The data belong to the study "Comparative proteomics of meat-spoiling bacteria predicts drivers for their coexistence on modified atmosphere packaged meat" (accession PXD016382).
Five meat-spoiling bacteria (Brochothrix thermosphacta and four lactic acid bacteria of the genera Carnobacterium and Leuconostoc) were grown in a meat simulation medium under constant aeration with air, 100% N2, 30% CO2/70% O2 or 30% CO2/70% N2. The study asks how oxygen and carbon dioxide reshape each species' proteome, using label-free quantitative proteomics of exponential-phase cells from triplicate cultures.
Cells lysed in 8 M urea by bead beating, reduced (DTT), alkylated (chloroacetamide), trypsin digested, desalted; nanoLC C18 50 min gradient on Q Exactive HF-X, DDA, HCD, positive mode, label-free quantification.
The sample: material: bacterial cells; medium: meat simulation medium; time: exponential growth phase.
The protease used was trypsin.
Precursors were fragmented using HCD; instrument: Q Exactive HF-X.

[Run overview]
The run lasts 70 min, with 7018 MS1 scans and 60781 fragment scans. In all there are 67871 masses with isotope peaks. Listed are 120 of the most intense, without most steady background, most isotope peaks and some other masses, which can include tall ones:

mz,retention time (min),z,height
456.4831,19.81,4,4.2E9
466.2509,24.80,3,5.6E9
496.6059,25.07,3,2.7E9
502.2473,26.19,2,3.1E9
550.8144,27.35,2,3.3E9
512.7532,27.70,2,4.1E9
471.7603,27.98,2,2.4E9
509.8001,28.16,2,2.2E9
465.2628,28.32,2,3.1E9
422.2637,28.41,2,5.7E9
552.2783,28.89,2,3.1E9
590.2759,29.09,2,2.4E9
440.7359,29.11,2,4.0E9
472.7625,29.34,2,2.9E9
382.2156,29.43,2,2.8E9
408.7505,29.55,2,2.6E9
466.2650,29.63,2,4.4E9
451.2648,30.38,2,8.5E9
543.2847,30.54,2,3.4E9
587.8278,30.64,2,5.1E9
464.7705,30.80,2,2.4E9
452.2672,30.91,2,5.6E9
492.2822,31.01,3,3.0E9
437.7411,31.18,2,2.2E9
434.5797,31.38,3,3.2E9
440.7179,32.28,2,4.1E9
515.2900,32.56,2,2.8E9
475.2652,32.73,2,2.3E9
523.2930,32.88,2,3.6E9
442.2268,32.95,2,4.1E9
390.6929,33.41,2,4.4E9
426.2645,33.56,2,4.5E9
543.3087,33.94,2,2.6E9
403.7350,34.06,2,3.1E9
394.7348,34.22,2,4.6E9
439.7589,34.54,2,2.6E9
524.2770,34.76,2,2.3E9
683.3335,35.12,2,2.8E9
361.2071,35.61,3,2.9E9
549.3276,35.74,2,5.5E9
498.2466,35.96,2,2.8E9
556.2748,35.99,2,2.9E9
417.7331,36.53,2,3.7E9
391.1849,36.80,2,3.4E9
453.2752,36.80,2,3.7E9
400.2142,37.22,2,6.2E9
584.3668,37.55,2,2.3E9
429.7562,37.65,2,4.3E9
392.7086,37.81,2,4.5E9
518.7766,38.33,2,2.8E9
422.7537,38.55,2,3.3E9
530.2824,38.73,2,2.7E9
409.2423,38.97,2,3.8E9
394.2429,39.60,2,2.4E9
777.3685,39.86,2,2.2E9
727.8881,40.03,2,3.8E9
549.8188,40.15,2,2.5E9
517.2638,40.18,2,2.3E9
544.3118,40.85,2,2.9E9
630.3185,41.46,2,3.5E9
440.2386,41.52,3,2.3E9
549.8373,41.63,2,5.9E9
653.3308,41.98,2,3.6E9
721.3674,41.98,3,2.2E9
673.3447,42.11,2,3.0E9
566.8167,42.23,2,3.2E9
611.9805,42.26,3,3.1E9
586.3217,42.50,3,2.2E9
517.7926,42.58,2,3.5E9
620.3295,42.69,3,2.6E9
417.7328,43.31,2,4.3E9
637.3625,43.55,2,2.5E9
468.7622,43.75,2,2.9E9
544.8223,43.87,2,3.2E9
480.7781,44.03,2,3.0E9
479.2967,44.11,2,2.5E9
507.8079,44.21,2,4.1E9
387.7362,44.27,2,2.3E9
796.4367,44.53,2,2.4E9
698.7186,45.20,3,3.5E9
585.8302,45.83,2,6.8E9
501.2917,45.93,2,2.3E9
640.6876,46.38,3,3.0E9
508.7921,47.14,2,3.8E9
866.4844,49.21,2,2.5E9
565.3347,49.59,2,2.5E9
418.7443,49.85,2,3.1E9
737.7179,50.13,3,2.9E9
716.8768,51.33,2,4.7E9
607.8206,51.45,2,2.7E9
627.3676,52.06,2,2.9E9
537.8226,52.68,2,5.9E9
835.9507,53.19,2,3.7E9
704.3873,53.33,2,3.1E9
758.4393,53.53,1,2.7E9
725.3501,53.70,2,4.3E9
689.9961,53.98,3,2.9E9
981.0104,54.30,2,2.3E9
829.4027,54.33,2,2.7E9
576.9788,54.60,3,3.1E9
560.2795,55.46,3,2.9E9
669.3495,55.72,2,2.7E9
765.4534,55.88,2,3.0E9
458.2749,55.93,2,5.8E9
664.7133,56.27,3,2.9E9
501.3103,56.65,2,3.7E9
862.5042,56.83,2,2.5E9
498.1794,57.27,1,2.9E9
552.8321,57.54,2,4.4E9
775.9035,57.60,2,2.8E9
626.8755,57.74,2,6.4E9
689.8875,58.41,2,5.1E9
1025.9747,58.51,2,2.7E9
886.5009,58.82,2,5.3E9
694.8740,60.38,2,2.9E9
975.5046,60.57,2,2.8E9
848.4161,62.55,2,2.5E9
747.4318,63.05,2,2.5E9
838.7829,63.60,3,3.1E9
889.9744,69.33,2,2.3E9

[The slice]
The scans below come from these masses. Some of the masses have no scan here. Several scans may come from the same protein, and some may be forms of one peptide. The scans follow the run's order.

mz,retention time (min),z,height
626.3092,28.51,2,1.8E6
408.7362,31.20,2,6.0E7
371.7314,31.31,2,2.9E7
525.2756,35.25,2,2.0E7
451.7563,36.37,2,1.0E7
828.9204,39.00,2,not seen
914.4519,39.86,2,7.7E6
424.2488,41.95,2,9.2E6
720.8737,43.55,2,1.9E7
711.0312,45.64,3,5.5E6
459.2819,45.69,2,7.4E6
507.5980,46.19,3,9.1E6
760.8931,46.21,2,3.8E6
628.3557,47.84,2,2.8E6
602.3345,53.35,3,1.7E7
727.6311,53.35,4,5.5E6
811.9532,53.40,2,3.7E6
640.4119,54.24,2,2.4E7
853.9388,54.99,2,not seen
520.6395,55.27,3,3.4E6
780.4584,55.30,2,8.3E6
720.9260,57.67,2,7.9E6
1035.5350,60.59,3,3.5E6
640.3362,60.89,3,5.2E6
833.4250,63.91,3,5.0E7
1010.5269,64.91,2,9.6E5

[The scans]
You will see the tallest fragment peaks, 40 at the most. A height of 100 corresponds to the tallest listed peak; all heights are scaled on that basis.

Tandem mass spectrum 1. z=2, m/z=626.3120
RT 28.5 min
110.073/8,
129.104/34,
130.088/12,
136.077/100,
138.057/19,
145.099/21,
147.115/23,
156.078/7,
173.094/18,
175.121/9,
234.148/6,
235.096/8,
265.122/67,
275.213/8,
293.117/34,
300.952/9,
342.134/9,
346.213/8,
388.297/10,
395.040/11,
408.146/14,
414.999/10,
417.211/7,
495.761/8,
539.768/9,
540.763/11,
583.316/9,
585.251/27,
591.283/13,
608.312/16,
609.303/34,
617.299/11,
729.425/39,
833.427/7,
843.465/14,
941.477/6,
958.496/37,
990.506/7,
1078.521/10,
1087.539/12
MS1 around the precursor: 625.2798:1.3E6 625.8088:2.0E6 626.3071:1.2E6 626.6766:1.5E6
Assignment: YEDNPEDLKK as its M+1 isotope
Chance of being right: 0.99
Alternatives: n/a
Assignments: [(129.104, "y1-H2O"), (130.088, "y1-NH3"), (136.077, "immonium Y"), (147.115, "y1"), (265.122, "a2"), (275.213, "y2"), (293.117, "b2"), (342.134, "int(PED)"), (388.297, "y3"), (408.146, "b3"), (583.316, "int(PEDLK)"), (617.299, "precursor-NH3^2+"), (729.425, "y6"), (843.465, "y7"), (941.477, "y8-NH3"), (958.496, "y8"), (1087.539, "y9")]

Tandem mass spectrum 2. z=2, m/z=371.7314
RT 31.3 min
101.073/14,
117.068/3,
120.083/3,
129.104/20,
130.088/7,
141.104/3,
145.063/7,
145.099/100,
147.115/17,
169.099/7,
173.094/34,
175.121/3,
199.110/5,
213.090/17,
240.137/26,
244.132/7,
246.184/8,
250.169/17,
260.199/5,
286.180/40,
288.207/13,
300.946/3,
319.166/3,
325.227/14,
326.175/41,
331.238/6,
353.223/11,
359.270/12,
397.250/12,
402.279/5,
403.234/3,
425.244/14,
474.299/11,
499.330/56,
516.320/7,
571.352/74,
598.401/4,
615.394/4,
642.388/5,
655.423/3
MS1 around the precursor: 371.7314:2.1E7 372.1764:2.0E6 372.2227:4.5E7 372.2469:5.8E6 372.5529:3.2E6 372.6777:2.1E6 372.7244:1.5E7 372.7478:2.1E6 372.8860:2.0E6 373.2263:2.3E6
Assignment: SGVPAAIK
Chance of being right: 0.99
Alternatives: n/a
Assignments: [(117.068, "a2"), (129.104, "y1-H2O"), (130.088, "y1-NH3"), (145.063, "b2"), (147.115, "y1"), (240.137, "int(PAA)"), (244.132, "b3"), (250.169, "y5^2+"), (260.199, "y2"), (331.238, "y3"), (353.223, "int(PAAI)"), (402.279, "y4"), (499.330, "y5"), (598.401, "y6"), (655.423, "y7")]
Probable co-eluting peptide: TAPDLVK (2+, m/z 372.22): b2 173.094, y2 246.184, y3 359.270, y4 474.299, y5 571.352, y6 642.388

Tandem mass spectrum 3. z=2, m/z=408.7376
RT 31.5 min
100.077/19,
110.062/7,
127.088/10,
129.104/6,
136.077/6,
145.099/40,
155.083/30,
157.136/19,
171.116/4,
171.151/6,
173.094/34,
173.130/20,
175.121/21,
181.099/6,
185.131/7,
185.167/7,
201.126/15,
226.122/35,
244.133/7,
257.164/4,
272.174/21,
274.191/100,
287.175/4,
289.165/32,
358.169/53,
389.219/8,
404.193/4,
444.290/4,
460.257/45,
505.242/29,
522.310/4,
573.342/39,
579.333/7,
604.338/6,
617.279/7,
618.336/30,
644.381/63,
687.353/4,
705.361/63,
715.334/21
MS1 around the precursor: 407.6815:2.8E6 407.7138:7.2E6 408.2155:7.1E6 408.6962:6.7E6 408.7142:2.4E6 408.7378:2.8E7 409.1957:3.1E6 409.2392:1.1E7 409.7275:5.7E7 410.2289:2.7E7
Assignment: ATAIADVR
Chance of being right: 0.99
Alternatives: n/a
Assignments: [(145.099, "a2"), (155.083, "b2-H2O"), (157.136, "int(AI-CO)"), (173.094, "b2"), (175.121, "y1"), (185.131, "int(AI)"), (226.122, "b3-H2O"), (244.133, "b3"), (257.164, "y2-NH3"), (274.191, "y2"), (287.175, "y5^2+"), (389.219, "y3"), (460.257, "y4"), (573.342, "y5"), (644.381, "y6")]

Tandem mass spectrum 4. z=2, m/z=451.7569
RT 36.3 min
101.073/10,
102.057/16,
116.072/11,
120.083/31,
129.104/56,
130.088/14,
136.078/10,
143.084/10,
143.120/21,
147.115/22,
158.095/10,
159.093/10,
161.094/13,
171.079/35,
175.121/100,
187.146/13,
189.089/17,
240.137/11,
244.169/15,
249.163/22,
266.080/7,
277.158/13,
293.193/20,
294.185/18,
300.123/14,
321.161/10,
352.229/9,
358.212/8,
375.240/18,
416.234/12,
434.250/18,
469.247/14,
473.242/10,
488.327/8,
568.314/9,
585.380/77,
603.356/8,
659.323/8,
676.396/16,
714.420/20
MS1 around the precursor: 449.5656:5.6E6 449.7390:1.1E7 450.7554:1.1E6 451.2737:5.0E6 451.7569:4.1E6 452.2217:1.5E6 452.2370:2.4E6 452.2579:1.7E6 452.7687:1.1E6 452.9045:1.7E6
Assignment: STEPISIR
Chance of being right: 0.99
Alternatives: n/a
Assignments: [(102.057, "immonium E"), (158.095, "y1-NH3"), (161.094, "a2"), (171.079, "b2-H2O"), (175.121, "y1"), (189.089, "b2"), (293.193, "y5^2+"), (300.123, "b3-H2O"), (358.212, "y3-NH3"), (375.240, "y3"), (488.327, "y4"), (585.380, "y5"), (714.420, "y6")]

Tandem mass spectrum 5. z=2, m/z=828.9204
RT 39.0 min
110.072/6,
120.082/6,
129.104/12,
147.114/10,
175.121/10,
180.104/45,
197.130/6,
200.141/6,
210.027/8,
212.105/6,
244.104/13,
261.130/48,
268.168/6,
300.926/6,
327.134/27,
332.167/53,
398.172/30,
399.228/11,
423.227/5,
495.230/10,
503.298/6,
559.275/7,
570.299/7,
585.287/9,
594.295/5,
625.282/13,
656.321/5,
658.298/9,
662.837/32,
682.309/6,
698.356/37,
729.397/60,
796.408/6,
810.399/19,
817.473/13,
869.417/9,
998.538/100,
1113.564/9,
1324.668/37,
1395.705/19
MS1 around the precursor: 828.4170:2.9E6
Assignment: unidentified

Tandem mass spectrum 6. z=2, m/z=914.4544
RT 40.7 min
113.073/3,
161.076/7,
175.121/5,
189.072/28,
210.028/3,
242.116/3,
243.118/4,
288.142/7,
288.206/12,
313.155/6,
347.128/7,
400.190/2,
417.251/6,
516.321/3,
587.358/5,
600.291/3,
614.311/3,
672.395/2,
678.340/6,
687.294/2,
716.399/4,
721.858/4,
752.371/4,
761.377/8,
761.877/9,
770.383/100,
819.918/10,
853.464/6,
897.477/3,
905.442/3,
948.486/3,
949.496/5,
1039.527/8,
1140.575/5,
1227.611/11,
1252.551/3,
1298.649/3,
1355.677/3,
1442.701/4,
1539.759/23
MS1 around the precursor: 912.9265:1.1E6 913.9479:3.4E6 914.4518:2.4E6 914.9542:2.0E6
Assignment: unidentified

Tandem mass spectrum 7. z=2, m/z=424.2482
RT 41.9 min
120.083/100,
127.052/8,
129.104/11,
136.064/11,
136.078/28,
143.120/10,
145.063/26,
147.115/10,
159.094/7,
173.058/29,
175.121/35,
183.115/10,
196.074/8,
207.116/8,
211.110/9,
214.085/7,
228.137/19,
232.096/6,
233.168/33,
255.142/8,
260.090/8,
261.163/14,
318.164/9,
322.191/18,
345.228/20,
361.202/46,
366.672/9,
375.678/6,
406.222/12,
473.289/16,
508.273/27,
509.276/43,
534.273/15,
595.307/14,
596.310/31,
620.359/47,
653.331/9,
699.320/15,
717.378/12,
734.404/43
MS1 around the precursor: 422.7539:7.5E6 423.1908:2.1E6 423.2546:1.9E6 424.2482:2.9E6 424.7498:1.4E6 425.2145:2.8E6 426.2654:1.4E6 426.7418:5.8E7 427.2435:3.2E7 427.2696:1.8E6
Assignment: INFQGIR
Chance of being right: 0.99
Alternatives: n/a
Assignments: [(120.083, "immonium F"), (175.121, "y1"), (211.110, "b2-NH3"), (228.137, "b2"), (345.228, "y3"), (473.289, "y4"), (620.359, "y5"), (717.378, "y6-NH3"), (734.404, "y6")]

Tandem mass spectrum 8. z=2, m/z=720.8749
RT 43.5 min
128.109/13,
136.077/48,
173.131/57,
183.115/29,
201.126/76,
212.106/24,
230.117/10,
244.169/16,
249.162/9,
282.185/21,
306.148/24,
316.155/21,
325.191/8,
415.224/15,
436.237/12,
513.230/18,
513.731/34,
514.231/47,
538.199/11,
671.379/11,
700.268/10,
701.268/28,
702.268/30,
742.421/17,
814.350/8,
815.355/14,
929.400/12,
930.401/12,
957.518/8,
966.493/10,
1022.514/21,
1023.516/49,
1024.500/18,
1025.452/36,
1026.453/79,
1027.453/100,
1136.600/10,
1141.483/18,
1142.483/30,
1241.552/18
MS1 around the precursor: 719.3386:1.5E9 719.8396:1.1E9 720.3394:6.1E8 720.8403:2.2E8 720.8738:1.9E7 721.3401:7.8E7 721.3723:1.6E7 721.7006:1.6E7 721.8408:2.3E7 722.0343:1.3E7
Assignment: AAYIGGFNATSNVR
Chance of being right: 0.60
Alternatives: n/a
Assignments: [(136.077, "immonium Y"), (306.148, "b3"), (1022.514, "y10")]

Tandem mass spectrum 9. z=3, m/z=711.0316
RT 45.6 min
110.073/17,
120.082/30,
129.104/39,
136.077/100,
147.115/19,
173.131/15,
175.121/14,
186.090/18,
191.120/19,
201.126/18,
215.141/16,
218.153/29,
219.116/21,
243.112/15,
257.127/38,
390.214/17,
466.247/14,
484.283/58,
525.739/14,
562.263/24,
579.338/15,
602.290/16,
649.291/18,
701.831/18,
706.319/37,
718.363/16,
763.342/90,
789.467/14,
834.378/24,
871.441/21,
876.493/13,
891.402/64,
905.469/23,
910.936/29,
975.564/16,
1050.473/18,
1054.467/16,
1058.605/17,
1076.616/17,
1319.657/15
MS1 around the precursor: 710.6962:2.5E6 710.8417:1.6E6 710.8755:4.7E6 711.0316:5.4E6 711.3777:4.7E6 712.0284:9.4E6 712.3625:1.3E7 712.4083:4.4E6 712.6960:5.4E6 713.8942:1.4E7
Assignment: KLGVDYISVTYGAGGSGDNTR as its M+1 isotope
Chance of being right: 0.99
Alternatives: n/a
Assignments: [(136.077, "immonium Y"), (173.131, "int(IS-CO)"), (175.121, "y1"), (186.090, "int(GAG)"), (201.126, "int(IS)"), (243.112, "int(GAGG)"), (390.214, "y3"), (562.263, "y5"), (706.319, "y7"), (763.342, "y8"), (789.467, "b7"), (834.378, "y9"), (876.493, "b8"), (891.402, "y10"), (975.564, "b9"), (1054.467, "y11"), (1058.605, "b10-H2O"), (1076.616, "b10")]

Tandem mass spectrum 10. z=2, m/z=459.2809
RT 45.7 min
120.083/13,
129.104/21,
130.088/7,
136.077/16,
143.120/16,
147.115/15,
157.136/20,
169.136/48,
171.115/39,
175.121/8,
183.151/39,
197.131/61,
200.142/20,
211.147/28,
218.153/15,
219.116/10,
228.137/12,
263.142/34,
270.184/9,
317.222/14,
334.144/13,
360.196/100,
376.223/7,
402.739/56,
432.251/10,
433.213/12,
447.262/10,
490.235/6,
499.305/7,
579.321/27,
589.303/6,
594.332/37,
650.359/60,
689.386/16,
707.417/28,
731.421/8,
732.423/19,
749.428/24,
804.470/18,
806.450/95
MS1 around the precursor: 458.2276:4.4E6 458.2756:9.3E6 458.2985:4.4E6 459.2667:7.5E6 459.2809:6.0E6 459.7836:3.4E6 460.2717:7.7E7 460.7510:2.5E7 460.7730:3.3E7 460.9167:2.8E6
Assignment: LPLFATQK
Chance of being right: 0.99
Alternatives: n/a
Assignments: [(120.083, "immonium F"), (129.104, "y1-H2O"), (130.088, "y1-NH3"), (147.115, "y1"), (183.151, "a2"), (211.147, "b2"), (376.223, "y3"), (402.739, "y7^2+"), (447.262, "y4"), (594.332, "y5"), (707.417, "y6"), (804.470, "y7")]

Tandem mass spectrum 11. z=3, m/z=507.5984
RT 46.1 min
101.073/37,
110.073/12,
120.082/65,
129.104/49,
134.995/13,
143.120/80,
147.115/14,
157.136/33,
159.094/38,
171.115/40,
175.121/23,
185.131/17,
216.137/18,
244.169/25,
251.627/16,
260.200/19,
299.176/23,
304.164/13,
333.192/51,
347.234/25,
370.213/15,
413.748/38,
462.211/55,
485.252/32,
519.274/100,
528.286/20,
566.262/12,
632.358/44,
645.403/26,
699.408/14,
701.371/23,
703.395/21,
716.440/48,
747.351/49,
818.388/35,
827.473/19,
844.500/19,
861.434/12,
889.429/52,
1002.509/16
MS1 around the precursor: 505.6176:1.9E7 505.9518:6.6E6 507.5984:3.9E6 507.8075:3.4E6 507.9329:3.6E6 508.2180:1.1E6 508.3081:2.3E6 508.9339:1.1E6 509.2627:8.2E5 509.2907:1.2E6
Assignment: RAQEFDAALWGTR
Chance of being right: 0.99
Alternatives: n/a
Assignments: [(101.073, "immonium Q"), (120.082, "immonium F"), (157.136, "int(AL-CO)"), (159.094, "immonium W"), (175.121, "y1"), (185.131, "int(AL)"), (251.627, "y4-NH3^2+"), (333.192, "y3"), (485.252, "b4"), (519.274, "y4"), (632.358, "y5"), (703.395, "y6"), (747.351, "b6"), (818.388, "b7"), (861.434, "a8"), (889.429, "b8"), (1002.509, "b9")]
Probable co-eluting peptide: GLQAANISKL (2+, m/z 507.81): b2 171.115, y2 260.200, b3 299.176, y3 347.234, b4 370.213, y6 645.403, y7 716.440, y8 844.500

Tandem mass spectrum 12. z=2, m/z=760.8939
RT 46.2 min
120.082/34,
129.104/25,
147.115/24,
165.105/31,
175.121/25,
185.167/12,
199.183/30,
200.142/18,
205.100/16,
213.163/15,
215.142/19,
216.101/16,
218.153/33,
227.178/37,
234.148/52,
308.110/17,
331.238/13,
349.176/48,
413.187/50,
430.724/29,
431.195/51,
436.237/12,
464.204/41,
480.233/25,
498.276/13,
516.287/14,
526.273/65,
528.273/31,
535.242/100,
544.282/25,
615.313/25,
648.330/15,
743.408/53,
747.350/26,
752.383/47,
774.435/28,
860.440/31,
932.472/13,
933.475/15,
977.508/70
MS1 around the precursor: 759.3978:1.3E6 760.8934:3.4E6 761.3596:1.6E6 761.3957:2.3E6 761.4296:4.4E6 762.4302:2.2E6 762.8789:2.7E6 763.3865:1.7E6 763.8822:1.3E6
Assignment: RAQEFDAALWGTR
Chance of being right: 0.50
Alternatives: n/a
Assignments: [(120.082, "immonium F"), (175.121, "y1"), (615.313, "y5-NH3"), (747.350, "b6"), (752.383, "precursor-NH3^2+"), (774.435, "y7")]

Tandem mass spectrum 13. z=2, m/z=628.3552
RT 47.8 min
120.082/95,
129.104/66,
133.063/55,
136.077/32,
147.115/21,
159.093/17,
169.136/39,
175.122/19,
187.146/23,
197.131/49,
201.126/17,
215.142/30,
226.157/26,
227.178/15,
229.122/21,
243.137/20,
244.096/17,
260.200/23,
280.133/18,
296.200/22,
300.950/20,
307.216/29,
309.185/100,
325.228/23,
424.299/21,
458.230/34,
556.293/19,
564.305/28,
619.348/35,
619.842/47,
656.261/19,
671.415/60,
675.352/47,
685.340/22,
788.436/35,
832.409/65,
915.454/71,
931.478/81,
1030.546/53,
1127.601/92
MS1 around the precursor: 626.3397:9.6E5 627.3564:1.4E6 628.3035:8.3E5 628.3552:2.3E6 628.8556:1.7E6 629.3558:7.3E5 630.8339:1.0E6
Assignment: KPVVFEAYFR
Chance of being right: 0.99
Alternatives: n/a
Assignments: [(120.082, "immonium F"), (136.077, "immonium Y"), (169.136, "int(PV-CO)"), (175.122, "y1"), (197.131, "int(PV)"), (226.157, "b2"), (296.200, "int(PVV)"), (307.216, "b3-H2O"), (325.228, "b3"), (424.299, "b4"), (556.293, "y4"), (564.305, "y9^2+"), (619.348, "precursor-H2O^2+"), (619.842, "precursor-NH3^2+"), (685.340, "y5"), (832.409, "y6"), (931.478, "y7"), (1030.546, "y8"), (1127.601, "y9")]

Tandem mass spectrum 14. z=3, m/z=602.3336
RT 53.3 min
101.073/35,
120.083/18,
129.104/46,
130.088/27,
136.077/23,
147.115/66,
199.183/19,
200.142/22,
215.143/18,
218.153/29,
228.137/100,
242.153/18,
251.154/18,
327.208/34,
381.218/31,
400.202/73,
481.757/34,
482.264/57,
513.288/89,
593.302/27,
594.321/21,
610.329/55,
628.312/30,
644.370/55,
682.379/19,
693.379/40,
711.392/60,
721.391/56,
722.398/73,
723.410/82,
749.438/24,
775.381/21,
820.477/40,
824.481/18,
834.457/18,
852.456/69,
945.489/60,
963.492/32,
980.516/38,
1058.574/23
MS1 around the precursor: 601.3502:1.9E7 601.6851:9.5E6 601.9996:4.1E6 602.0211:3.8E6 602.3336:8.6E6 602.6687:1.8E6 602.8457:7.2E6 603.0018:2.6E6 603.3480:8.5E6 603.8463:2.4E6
Assignment: VYHLPTIQEIQTYAK as its M+1 isotope
Chance of being right: 0.99
Alternatives: n/a
Assignments: [(101.073, "immonium Q"), (129.104, "y1-H2O"), (130.088, "y1-NH3"), (136.077, "immonium Y"), (147.115, "y1"), (200.142, "y2-H2O"), (215.143, "int(TI)"), (218.153, "y2"), (242.153, "int(IQ)"), (251.154, "int(HL)"), (381.218, "y3"), (400.202, "b3"), (481.757, "y8-H2O^2+"), (482.264, "y4"), (513.288, "b4"), (593.302, "y5-NH3"), (610.329, "y5"), (693.379, "b6-H2O"), (711.392, "b6"), (723.410, "y6"), (824.481, "b7"), (852.456, "y7"), (963.492, "y8-NH3"), (980.516, "y8")]

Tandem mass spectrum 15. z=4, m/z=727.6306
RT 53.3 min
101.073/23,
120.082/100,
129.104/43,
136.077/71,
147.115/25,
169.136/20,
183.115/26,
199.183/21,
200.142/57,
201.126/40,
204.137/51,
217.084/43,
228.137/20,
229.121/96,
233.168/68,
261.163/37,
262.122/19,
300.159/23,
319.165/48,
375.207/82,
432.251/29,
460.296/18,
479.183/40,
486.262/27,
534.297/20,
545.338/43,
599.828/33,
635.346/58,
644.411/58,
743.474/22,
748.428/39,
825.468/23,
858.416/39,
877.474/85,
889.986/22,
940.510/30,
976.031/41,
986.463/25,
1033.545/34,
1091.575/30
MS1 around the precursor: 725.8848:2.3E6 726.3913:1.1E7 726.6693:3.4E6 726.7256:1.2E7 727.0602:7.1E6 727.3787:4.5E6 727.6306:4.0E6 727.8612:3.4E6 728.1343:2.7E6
Assignment: LFNIPVSGTHAHALVQAYQNDYTAFK as its M+2 isotope
Chance of being right: 0.55
Alternatives: n/a
Assignments: [(101.073, "immonium Q"), (120.082, "immonium F"), (129.104, "y1-H2O"), (136.077, "immonium Y"), (147.115, "y1"), (183.115, "y3^2+"), (233.168, "a2"), (261.163, "b2"), (375.207, "b3"), (858.416, "y7"), (986.463, "y8")]

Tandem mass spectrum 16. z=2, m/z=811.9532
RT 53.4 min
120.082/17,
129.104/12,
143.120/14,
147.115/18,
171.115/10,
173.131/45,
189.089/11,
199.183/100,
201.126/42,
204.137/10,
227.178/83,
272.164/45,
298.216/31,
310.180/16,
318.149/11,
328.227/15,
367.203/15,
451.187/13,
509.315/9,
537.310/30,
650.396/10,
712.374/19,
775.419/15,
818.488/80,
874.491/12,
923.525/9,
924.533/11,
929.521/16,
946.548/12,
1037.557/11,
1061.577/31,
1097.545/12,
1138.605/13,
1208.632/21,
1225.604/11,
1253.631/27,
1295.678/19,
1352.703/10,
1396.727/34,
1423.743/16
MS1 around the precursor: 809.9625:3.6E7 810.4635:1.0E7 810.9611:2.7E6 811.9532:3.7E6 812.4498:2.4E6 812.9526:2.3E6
Assignment: LITSFDQPALGAVYK
Chance of being right: 0.99
Alternatives: n/a
Assignments: [(120.082, "immonium F"), (129.104, "y1-H2O"), (143.120, "int(LG-CO)"), (147.115, "y1"), (171.115, "int(LG)"), (189.089, "int(TS)"), (199.183, "a2"), (227.178, "b2"), (310.180, "y2"), (328.227, "b3"), (451.187, "int(TSFD)"), (509.315, "int(PALGAV)"), (537.310, "y5"), (650.396, "y6"), (818.488, "y8"), (929.521, "y9-NH3"), (946.548, "y9"), (1061.577, "y10"), (1295.678, "y12"), (1396.727, "y13")]

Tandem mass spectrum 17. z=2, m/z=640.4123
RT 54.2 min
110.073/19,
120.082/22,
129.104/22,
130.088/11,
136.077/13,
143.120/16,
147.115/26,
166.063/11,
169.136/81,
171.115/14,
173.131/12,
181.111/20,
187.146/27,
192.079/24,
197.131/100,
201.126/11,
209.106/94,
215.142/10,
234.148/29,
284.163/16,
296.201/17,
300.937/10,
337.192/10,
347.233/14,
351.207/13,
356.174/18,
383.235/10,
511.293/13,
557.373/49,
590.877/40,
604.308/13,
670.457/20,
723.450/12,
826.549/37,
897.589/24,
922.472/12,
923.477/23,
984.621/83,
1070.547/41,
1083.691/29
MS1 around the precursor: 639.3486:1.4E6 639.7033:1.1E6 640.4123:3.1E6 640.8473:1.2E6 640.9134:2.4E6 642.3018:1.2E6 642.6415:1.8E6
Assignment: VPVSAGVLPIISK
Chance of being right: 0.99
Alternatives: n/a
Assignments: [(129.104, "y1-H2O"), (130.088, "y1-NH3"), (147.115, "y1"), (169.136, "a2"), (173.131, "int(IS-CO)"), (197.131, "b2"), (201.126, "int(IS)"), (234.148, "y2"), (284.163, "int(PVS)"), (296.201, "b3"), (347.233, "y3"), (383.235, "b4"), (511.293, "b6"), (557.373, "y5"), (590.877, "y12^2+"), (670.457, "y6"), (723.450, "b8"), (826.549, "y8"), (897.589, "y9"), (984.621, "y10"), (1083.691, "y11")]

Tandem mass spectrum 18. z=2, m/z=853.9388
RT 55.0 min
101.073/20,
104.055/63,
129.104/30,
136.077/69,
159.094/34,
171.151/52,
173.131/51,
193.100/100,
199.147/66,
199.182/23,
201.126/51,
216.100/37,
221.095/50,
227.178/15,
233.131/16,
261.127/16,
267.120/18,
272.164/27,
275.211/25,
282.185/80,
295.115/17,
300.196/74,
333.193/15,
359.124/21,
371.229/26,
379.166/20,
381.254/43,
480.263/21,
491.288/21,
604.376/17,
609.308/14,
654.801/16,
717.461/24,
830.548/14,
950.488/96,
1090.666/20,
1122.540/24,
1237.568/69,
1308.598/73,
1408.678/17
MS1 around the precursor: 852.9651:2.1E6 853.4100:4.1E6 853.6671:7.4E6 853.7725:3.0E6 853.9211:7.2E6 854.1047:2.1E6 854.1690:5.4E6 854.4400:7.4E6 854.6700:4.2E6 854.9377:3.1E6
Assignment: VVTVAN(deam)GDPLMEFGTR
Chance of being right: 0.99
Alternatives: n/a
Assignments: [(104.055, "immonium M"), (171.151, "a2"), (173.131, "int(VT-CO)"), (199.147, "b2"), (201.126, "int(VT)"), (272.164, "int(TVA)"), (282.185, "b3-H2O"), (300.196, "b3"), (333.193, "y3"), (359.124, "int(AN(deam)GD)"), (381.254, "b4-H2O"), (480.263, "y4"), (609.308, "y5"), (654.801, "y12^2+"), (950.488, "y8"), (1122.540, "y10"), (1237.568, "y11"), (1308.598, "y12")]

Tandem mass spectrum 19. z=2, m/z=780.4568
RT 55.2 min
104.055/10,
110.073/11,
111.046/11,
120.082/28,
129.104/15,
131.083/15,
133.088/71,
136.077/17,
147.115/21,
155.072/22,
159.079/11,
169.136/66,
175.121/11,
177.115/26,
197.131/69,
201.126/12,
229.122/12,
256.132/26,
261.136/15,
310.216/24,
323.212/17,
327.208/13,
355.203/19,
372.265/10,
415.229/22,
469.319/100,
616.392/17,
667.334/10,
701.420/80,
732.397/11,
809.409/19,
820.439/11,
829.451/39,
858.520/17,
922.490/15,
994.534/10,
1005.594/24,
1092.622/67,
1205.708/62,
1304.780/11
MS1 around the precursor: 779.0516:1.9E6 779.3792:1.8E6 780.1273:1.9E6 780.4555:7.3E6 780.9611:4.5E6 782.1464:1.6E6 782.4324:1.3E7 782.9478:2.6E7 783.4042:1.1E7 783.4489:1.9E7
Assignment: SAPVLSFEIFPPKK
Chance of being right: 0.99
Alternatives: n/a
Assignments: [(120.082, "immonium F"), (129.104, "y1-H2O"), (131.083, "a2"), (147.115, "y1"), (159.079, "b2"), (169.136, "int(PV-CO)"), (197.131, "int(PV)"), (201.126, "int(LS)"), (256.132, "b3"), (310.216, "int(PVL)"), (323.212, "int(PPK)"), (327.208, "a4"), (355.203, "b4"), (372.265, "y3"), (469.319, "y4"), (616.392, "y5"), (701.420, "y12^2+"), (858.520, "y7"), (1005.594, "y8"), (1092.622, "y9"), (1205.708, "y10"), (1304.780, "y11")]

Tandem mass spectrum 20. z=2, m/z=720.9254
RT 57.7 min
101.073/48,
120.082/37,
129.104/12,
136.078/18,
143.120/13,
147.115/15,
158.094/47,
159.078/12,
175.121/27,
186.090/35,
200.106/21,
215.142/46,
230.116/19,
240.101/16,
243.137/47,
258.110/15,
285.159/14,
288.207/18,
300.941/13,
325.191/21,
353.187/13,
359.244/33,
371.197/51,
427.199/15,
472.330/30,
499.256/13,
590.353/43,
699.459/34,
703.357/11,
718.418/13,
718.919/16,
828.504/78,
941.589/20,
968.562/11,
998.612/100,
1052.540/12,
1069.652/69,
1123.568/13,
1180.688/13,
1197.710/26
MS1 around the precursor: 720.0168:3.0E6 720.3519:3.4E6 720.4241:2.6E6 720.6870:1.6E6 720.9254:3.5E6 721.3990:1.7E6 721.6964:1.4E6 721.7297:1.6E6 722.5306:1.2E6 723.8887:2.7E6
Assignment: IEQAGIENILALR as its M+1 isotope
Chance of being right: 0.99
Alternatives: n/a
Assignments: [(101.073, "immonium Q"), (158.094, "y1-NH3"), (175.121, "y1"), (200.106, "int(QA)"), (215.142, "a2"), (230.116, "int(EQ-CO)"), (240.101, "int(EQ-H2O)"), (243.137, "b2"), (258.110, "int(EQ)"), (288.207, "y2"), (353.187, "b3-H2O"), (359.244, "y3"), (371.197, "b3"), (472.330, "y4"), (499.256, "b5"), (590.353, "y11-H2O^2+"), (699.459, "y6"), (828.504, "y7"), (941.589, "y8"), (998.612, "y9"), (1069.652, "y10"), (1180.688, "y11-NH3"), (1197.710, "y11")]

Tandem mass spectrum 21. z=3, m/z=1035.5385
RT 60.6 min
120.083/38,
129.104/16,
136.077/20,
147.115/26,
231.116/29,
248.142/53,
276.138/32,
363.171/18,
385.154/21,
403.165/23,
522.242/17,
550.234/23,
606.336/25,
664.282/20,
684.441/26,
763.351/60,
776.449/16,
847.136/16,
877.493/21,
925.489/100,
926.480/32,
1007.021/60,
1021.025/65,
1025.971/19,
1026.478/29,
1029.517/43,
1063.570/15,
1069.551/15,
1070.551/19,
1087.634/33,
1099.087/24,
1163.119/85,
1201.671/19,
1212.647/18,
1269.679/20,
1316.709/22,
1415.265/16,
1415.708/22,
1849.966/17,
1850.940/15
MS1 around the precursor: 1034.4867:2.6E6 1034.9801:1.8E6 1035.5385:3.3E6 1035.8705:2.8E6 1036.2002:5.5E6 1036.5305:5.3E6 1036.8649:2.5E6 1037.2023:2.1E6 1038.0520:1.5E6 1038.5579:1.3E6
Assignment: QFSGFNVGAAIYPEGHIDNPITGISMAGIK
Chance of being right: 0.99
Alternatives: n/a
Assignments: [(120.083, "immonium F"), (129.104, "y1-H2O"), (136.077, "immonium Y"), (147.115, "y1"), (248.142, "a2"), (276.138, "b2"), (363.171, "b3"), (403.165, "b4-NH3"), (550.234, "b5-NH3"), (606.336, "y6"), (664.282, "b6-NH3"), (763.351, "b7-NH3"), (776.449, "y8"), (877.493, "y9"), (925.489, "y18^2+"), (1007.021, "y19^2+"), (1063.570, "y20^2+"), (1087.634, "y11"), (1099.087, "y21^2+"), (1163.119, "y23^2+"), (1201.671, "y12"), (1212.647, "y24^2+"), (1269.679, "y25^2+"), (1316.709, "y13"), (1849.966, "y18")]

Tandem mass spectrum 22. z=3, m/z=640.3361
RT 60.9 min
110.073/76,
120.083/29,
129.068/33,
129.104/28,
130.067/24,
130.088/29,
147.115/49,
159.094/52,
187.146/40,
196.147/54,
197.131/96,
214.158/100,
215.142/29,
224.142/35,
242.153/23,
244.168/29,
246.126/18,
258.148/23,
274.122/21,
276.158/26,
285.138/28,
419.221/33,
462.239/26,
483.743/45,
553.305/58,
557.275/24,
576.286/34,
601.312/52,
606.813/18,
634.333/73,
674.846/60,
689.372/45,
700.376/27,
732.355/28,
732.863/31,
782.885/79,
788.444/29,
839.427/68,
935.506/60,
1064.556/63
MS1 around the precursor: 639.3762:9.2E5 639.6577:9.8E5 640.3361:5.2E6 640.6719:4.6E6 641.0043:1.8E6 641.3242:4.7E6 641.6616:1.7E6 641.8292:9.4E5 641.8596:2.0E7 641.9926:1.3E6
Assignment: QILTDFHEFVLNWEK
Chance of being right: 0.99
Alternatives: n/a
Assignments: [(110.073, "immonium H"), (120.083, "immonium F"), (129.104, "y1-H2O"), (130.088, "y1-NH3"), (147.115, "y1"), (159.094, "immonium W"), (187.146, "int(LT-CO)"), (197.131, "int(LT-H2O)"), (214.158, "a2"), (215.142, "int(LT)"), (224.142, "b2-H2O"), (242.153, "b2"), (258.148, "y2-H2O"), (276.158, "y2"), (285.138, "int(FH)"), (419.221, "b7-H2O^2+"), (462.239, "y3"), (483.743, "b8-H2O^2+"), (553.305, "b5-H2O"), (557.275, "b9-H2O^2+"), (576.286, "y4"), (601.312, "y9^2+"), (606.813, "b10-H2O^2+"), (634.333, "precursor-H2O^3+"), (674.846, "y10^2+"), (689.372, "y5"), (700.376, "b6-H2O"), (732.355, "y11^2+"), (732.863, "y11^2+ M+1"), (782.885, "y12^2+"), (788.444, "y6"), (839.427, "y13^2+"), (935.506, "y7"), (1064.556, "y8")]

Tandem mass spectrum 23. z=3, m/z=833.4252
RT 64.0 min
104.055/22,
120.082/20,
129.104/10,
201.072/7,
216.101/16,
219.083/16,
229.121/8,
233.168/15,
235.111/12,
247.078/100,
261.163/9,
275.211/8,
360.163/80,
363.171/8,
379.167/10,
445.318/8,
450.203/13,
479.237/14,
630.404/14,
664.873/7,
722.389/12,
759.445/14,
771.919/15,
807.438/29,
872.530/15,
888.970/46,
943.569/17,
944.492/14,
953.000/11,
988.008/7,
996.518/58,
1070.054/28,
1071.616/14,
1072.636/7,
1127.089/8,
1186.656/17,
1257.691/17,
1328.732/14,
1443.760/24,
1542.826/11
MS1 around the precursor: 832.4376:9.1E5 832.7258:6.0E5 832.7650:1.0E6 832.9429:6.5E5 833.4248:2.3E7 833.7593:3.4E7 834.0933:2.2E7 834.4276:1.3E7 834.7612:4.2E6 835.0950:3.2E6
Assignment: unassigned

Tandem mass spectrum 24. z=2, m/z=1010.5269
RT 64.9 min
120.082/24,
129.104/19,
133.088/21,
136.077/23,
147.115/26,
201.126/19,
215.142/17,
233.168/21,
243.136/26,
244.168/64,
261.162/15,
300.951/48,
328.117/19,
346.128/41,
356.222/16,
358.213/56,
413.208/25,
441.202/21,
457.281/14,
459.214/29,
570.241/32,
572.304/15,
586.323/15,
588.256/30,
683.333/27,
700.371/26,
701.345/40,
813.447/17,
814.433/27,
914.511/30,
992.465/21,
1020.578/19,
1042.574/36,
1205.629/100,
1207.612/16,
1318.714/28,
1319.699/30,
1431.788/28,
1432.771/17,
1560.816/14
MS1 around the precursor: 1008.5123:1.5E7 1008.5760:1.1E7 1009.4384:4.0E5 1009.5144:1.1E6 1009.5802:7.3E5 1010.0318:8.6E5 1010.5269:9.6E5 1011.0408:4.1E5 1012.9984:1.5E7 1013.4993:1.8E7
Assignment: ETDIELLYQTLNEVNPK as its M+1 isotope
Chance of being right: 0.99
Alternatives: n/a
Assignments: [(129.104, "y1-H2O"), (136.077, "immonium Y"), (147.115, "y1"), (215.142, "int(TL)"), (243.136, "int(IE)"), (244.168, "y2"), (328.117, "b3-H2O"), (346.128, "b3"), (356.222, "int(IEL)"), (358.213, "y3"), (441.202, "b4-H2O"), (457.281, "y4"), (459.214, "b4"), (570.241, "b5-H2O"), (586.323, "y5"), (588.256, "b5"), (683.333, "b6-H2O"), (700.371, "y6"), (701.345, "b6"), (813.447, "y7"), (814.433, "b7"), (914.511, "y8"), (1042.574, "y9"), (1205.629, "y10"), (1318.714, "y11"), (1319.699, "b11"), (1431.788, "y12")]

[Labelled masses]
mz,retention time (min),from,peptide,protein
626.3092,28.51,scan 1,YEDNPEDLKK as its M+1 isotope,Methylenetetrahydrofolate reductase (A0AB35FYJ7)
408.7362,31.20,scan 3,ATAIADVR,pncB
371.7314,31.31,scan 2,SGVPAAIK,pncB
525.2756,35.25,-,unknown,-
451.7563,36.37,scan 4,STEPISIR,DUF975 family protein (A0AB35FXJ5)
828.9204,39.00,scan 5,unknown,-
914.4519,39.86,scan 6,unknown,-
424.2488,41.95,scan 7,INFQGIR,pncB
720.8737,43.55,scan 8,AAYIGGFNATSNVR (uncertain),"pncB, if the peptide is right"
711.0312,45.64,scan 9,KLGVDYISVTYGAGGSGDNTR as its M+1 isotope,Methylenetetrahydrofolate reductase (A0AB35FYJ7)
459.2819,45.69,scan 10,LPLFATQK,menH
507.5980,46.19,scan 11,RAQEFDAALWGTR,pncB
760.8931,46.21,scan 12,RAQEFDAALWGTR (uncertain),"pncB, if the peptide is right"
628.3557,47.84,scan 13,KPVVFEAYFR,pncB
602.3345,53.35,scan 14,VYHLPTIQEIQTYAK as its M+1 isotope,pncB
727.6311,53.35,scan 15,LFNIPVSGTHAHALVQAYQNDYTAFK as its M+2 isotope (uncertain),"pncB, if the peptide is right"
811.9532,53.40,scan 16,LITSFDQPALGAVYK,pncB
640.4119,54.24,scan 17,VPVSAGVLPIISK,Methylenetetrahydrofolate reductase (A0AB35FYJ7)
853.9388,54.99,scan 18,VVTVAN(deam)GDPLMEFGTR,pncB
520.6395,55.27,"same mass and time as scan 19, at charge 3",SAPVLSFEIFPPKK,Methylenetetrahydrofolate reductase (A0AB35FYJ7)
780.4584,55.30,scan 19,SAPVLSFEIFPPKK,Methylenetetrahydrofolate reductase (A0AB35FYJ7)
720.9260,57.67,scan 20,IEQAGIENILALR as its M+1 isotope,Methylenetetrahydrofolate reductase (A0AB35FYJ7)
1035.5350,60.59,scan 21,QFSGFNVGAAIYPEGHIDNPITGISMAGIK,Methylenetetrahydrofolate reductase (A0AB35FYJ7)
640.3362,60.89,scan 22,QILTDFHEFVLNWEK,menH
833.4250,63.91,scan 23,unknown,-
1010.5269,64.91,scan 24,ETDIELLYQTLNEVNPK as its M+1 isotope,Methylenetetrahydrofolate reductase (A0AB35FYJ7)

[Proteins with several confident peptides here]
- Scans 1, 9, 17, 19, 20, 21 and 24: 7 peptides of Methylenetetrahydrofolate reductase (KII88_03710, A0AB35FYJ7). These scans cover residues 12-63, 100-112, 137-166, 201-213 and 238-247 of its 304 residues.
- Scans 2, 3, 7, 11, 13, 14, 16 and 18: 8 peptides of Nicotinate phosphoribosyltransferase (pncB, A0AB35G0M3). These scans cover residues 31-40, 146-174, 238-245, 254-260, 317-331, 390-404 and 436-443 of its 449 residues. Scans 8, 12 and 15 may belong here too.
- Scans 10 and 22: 2 peptides of Putative 2-succinyl-6-hydroxy-2,4-cyclohexadiene-1-carboxylate synthase (menH, A0AB35FZG2). These scans cover residues 147-169 of its 271 residues.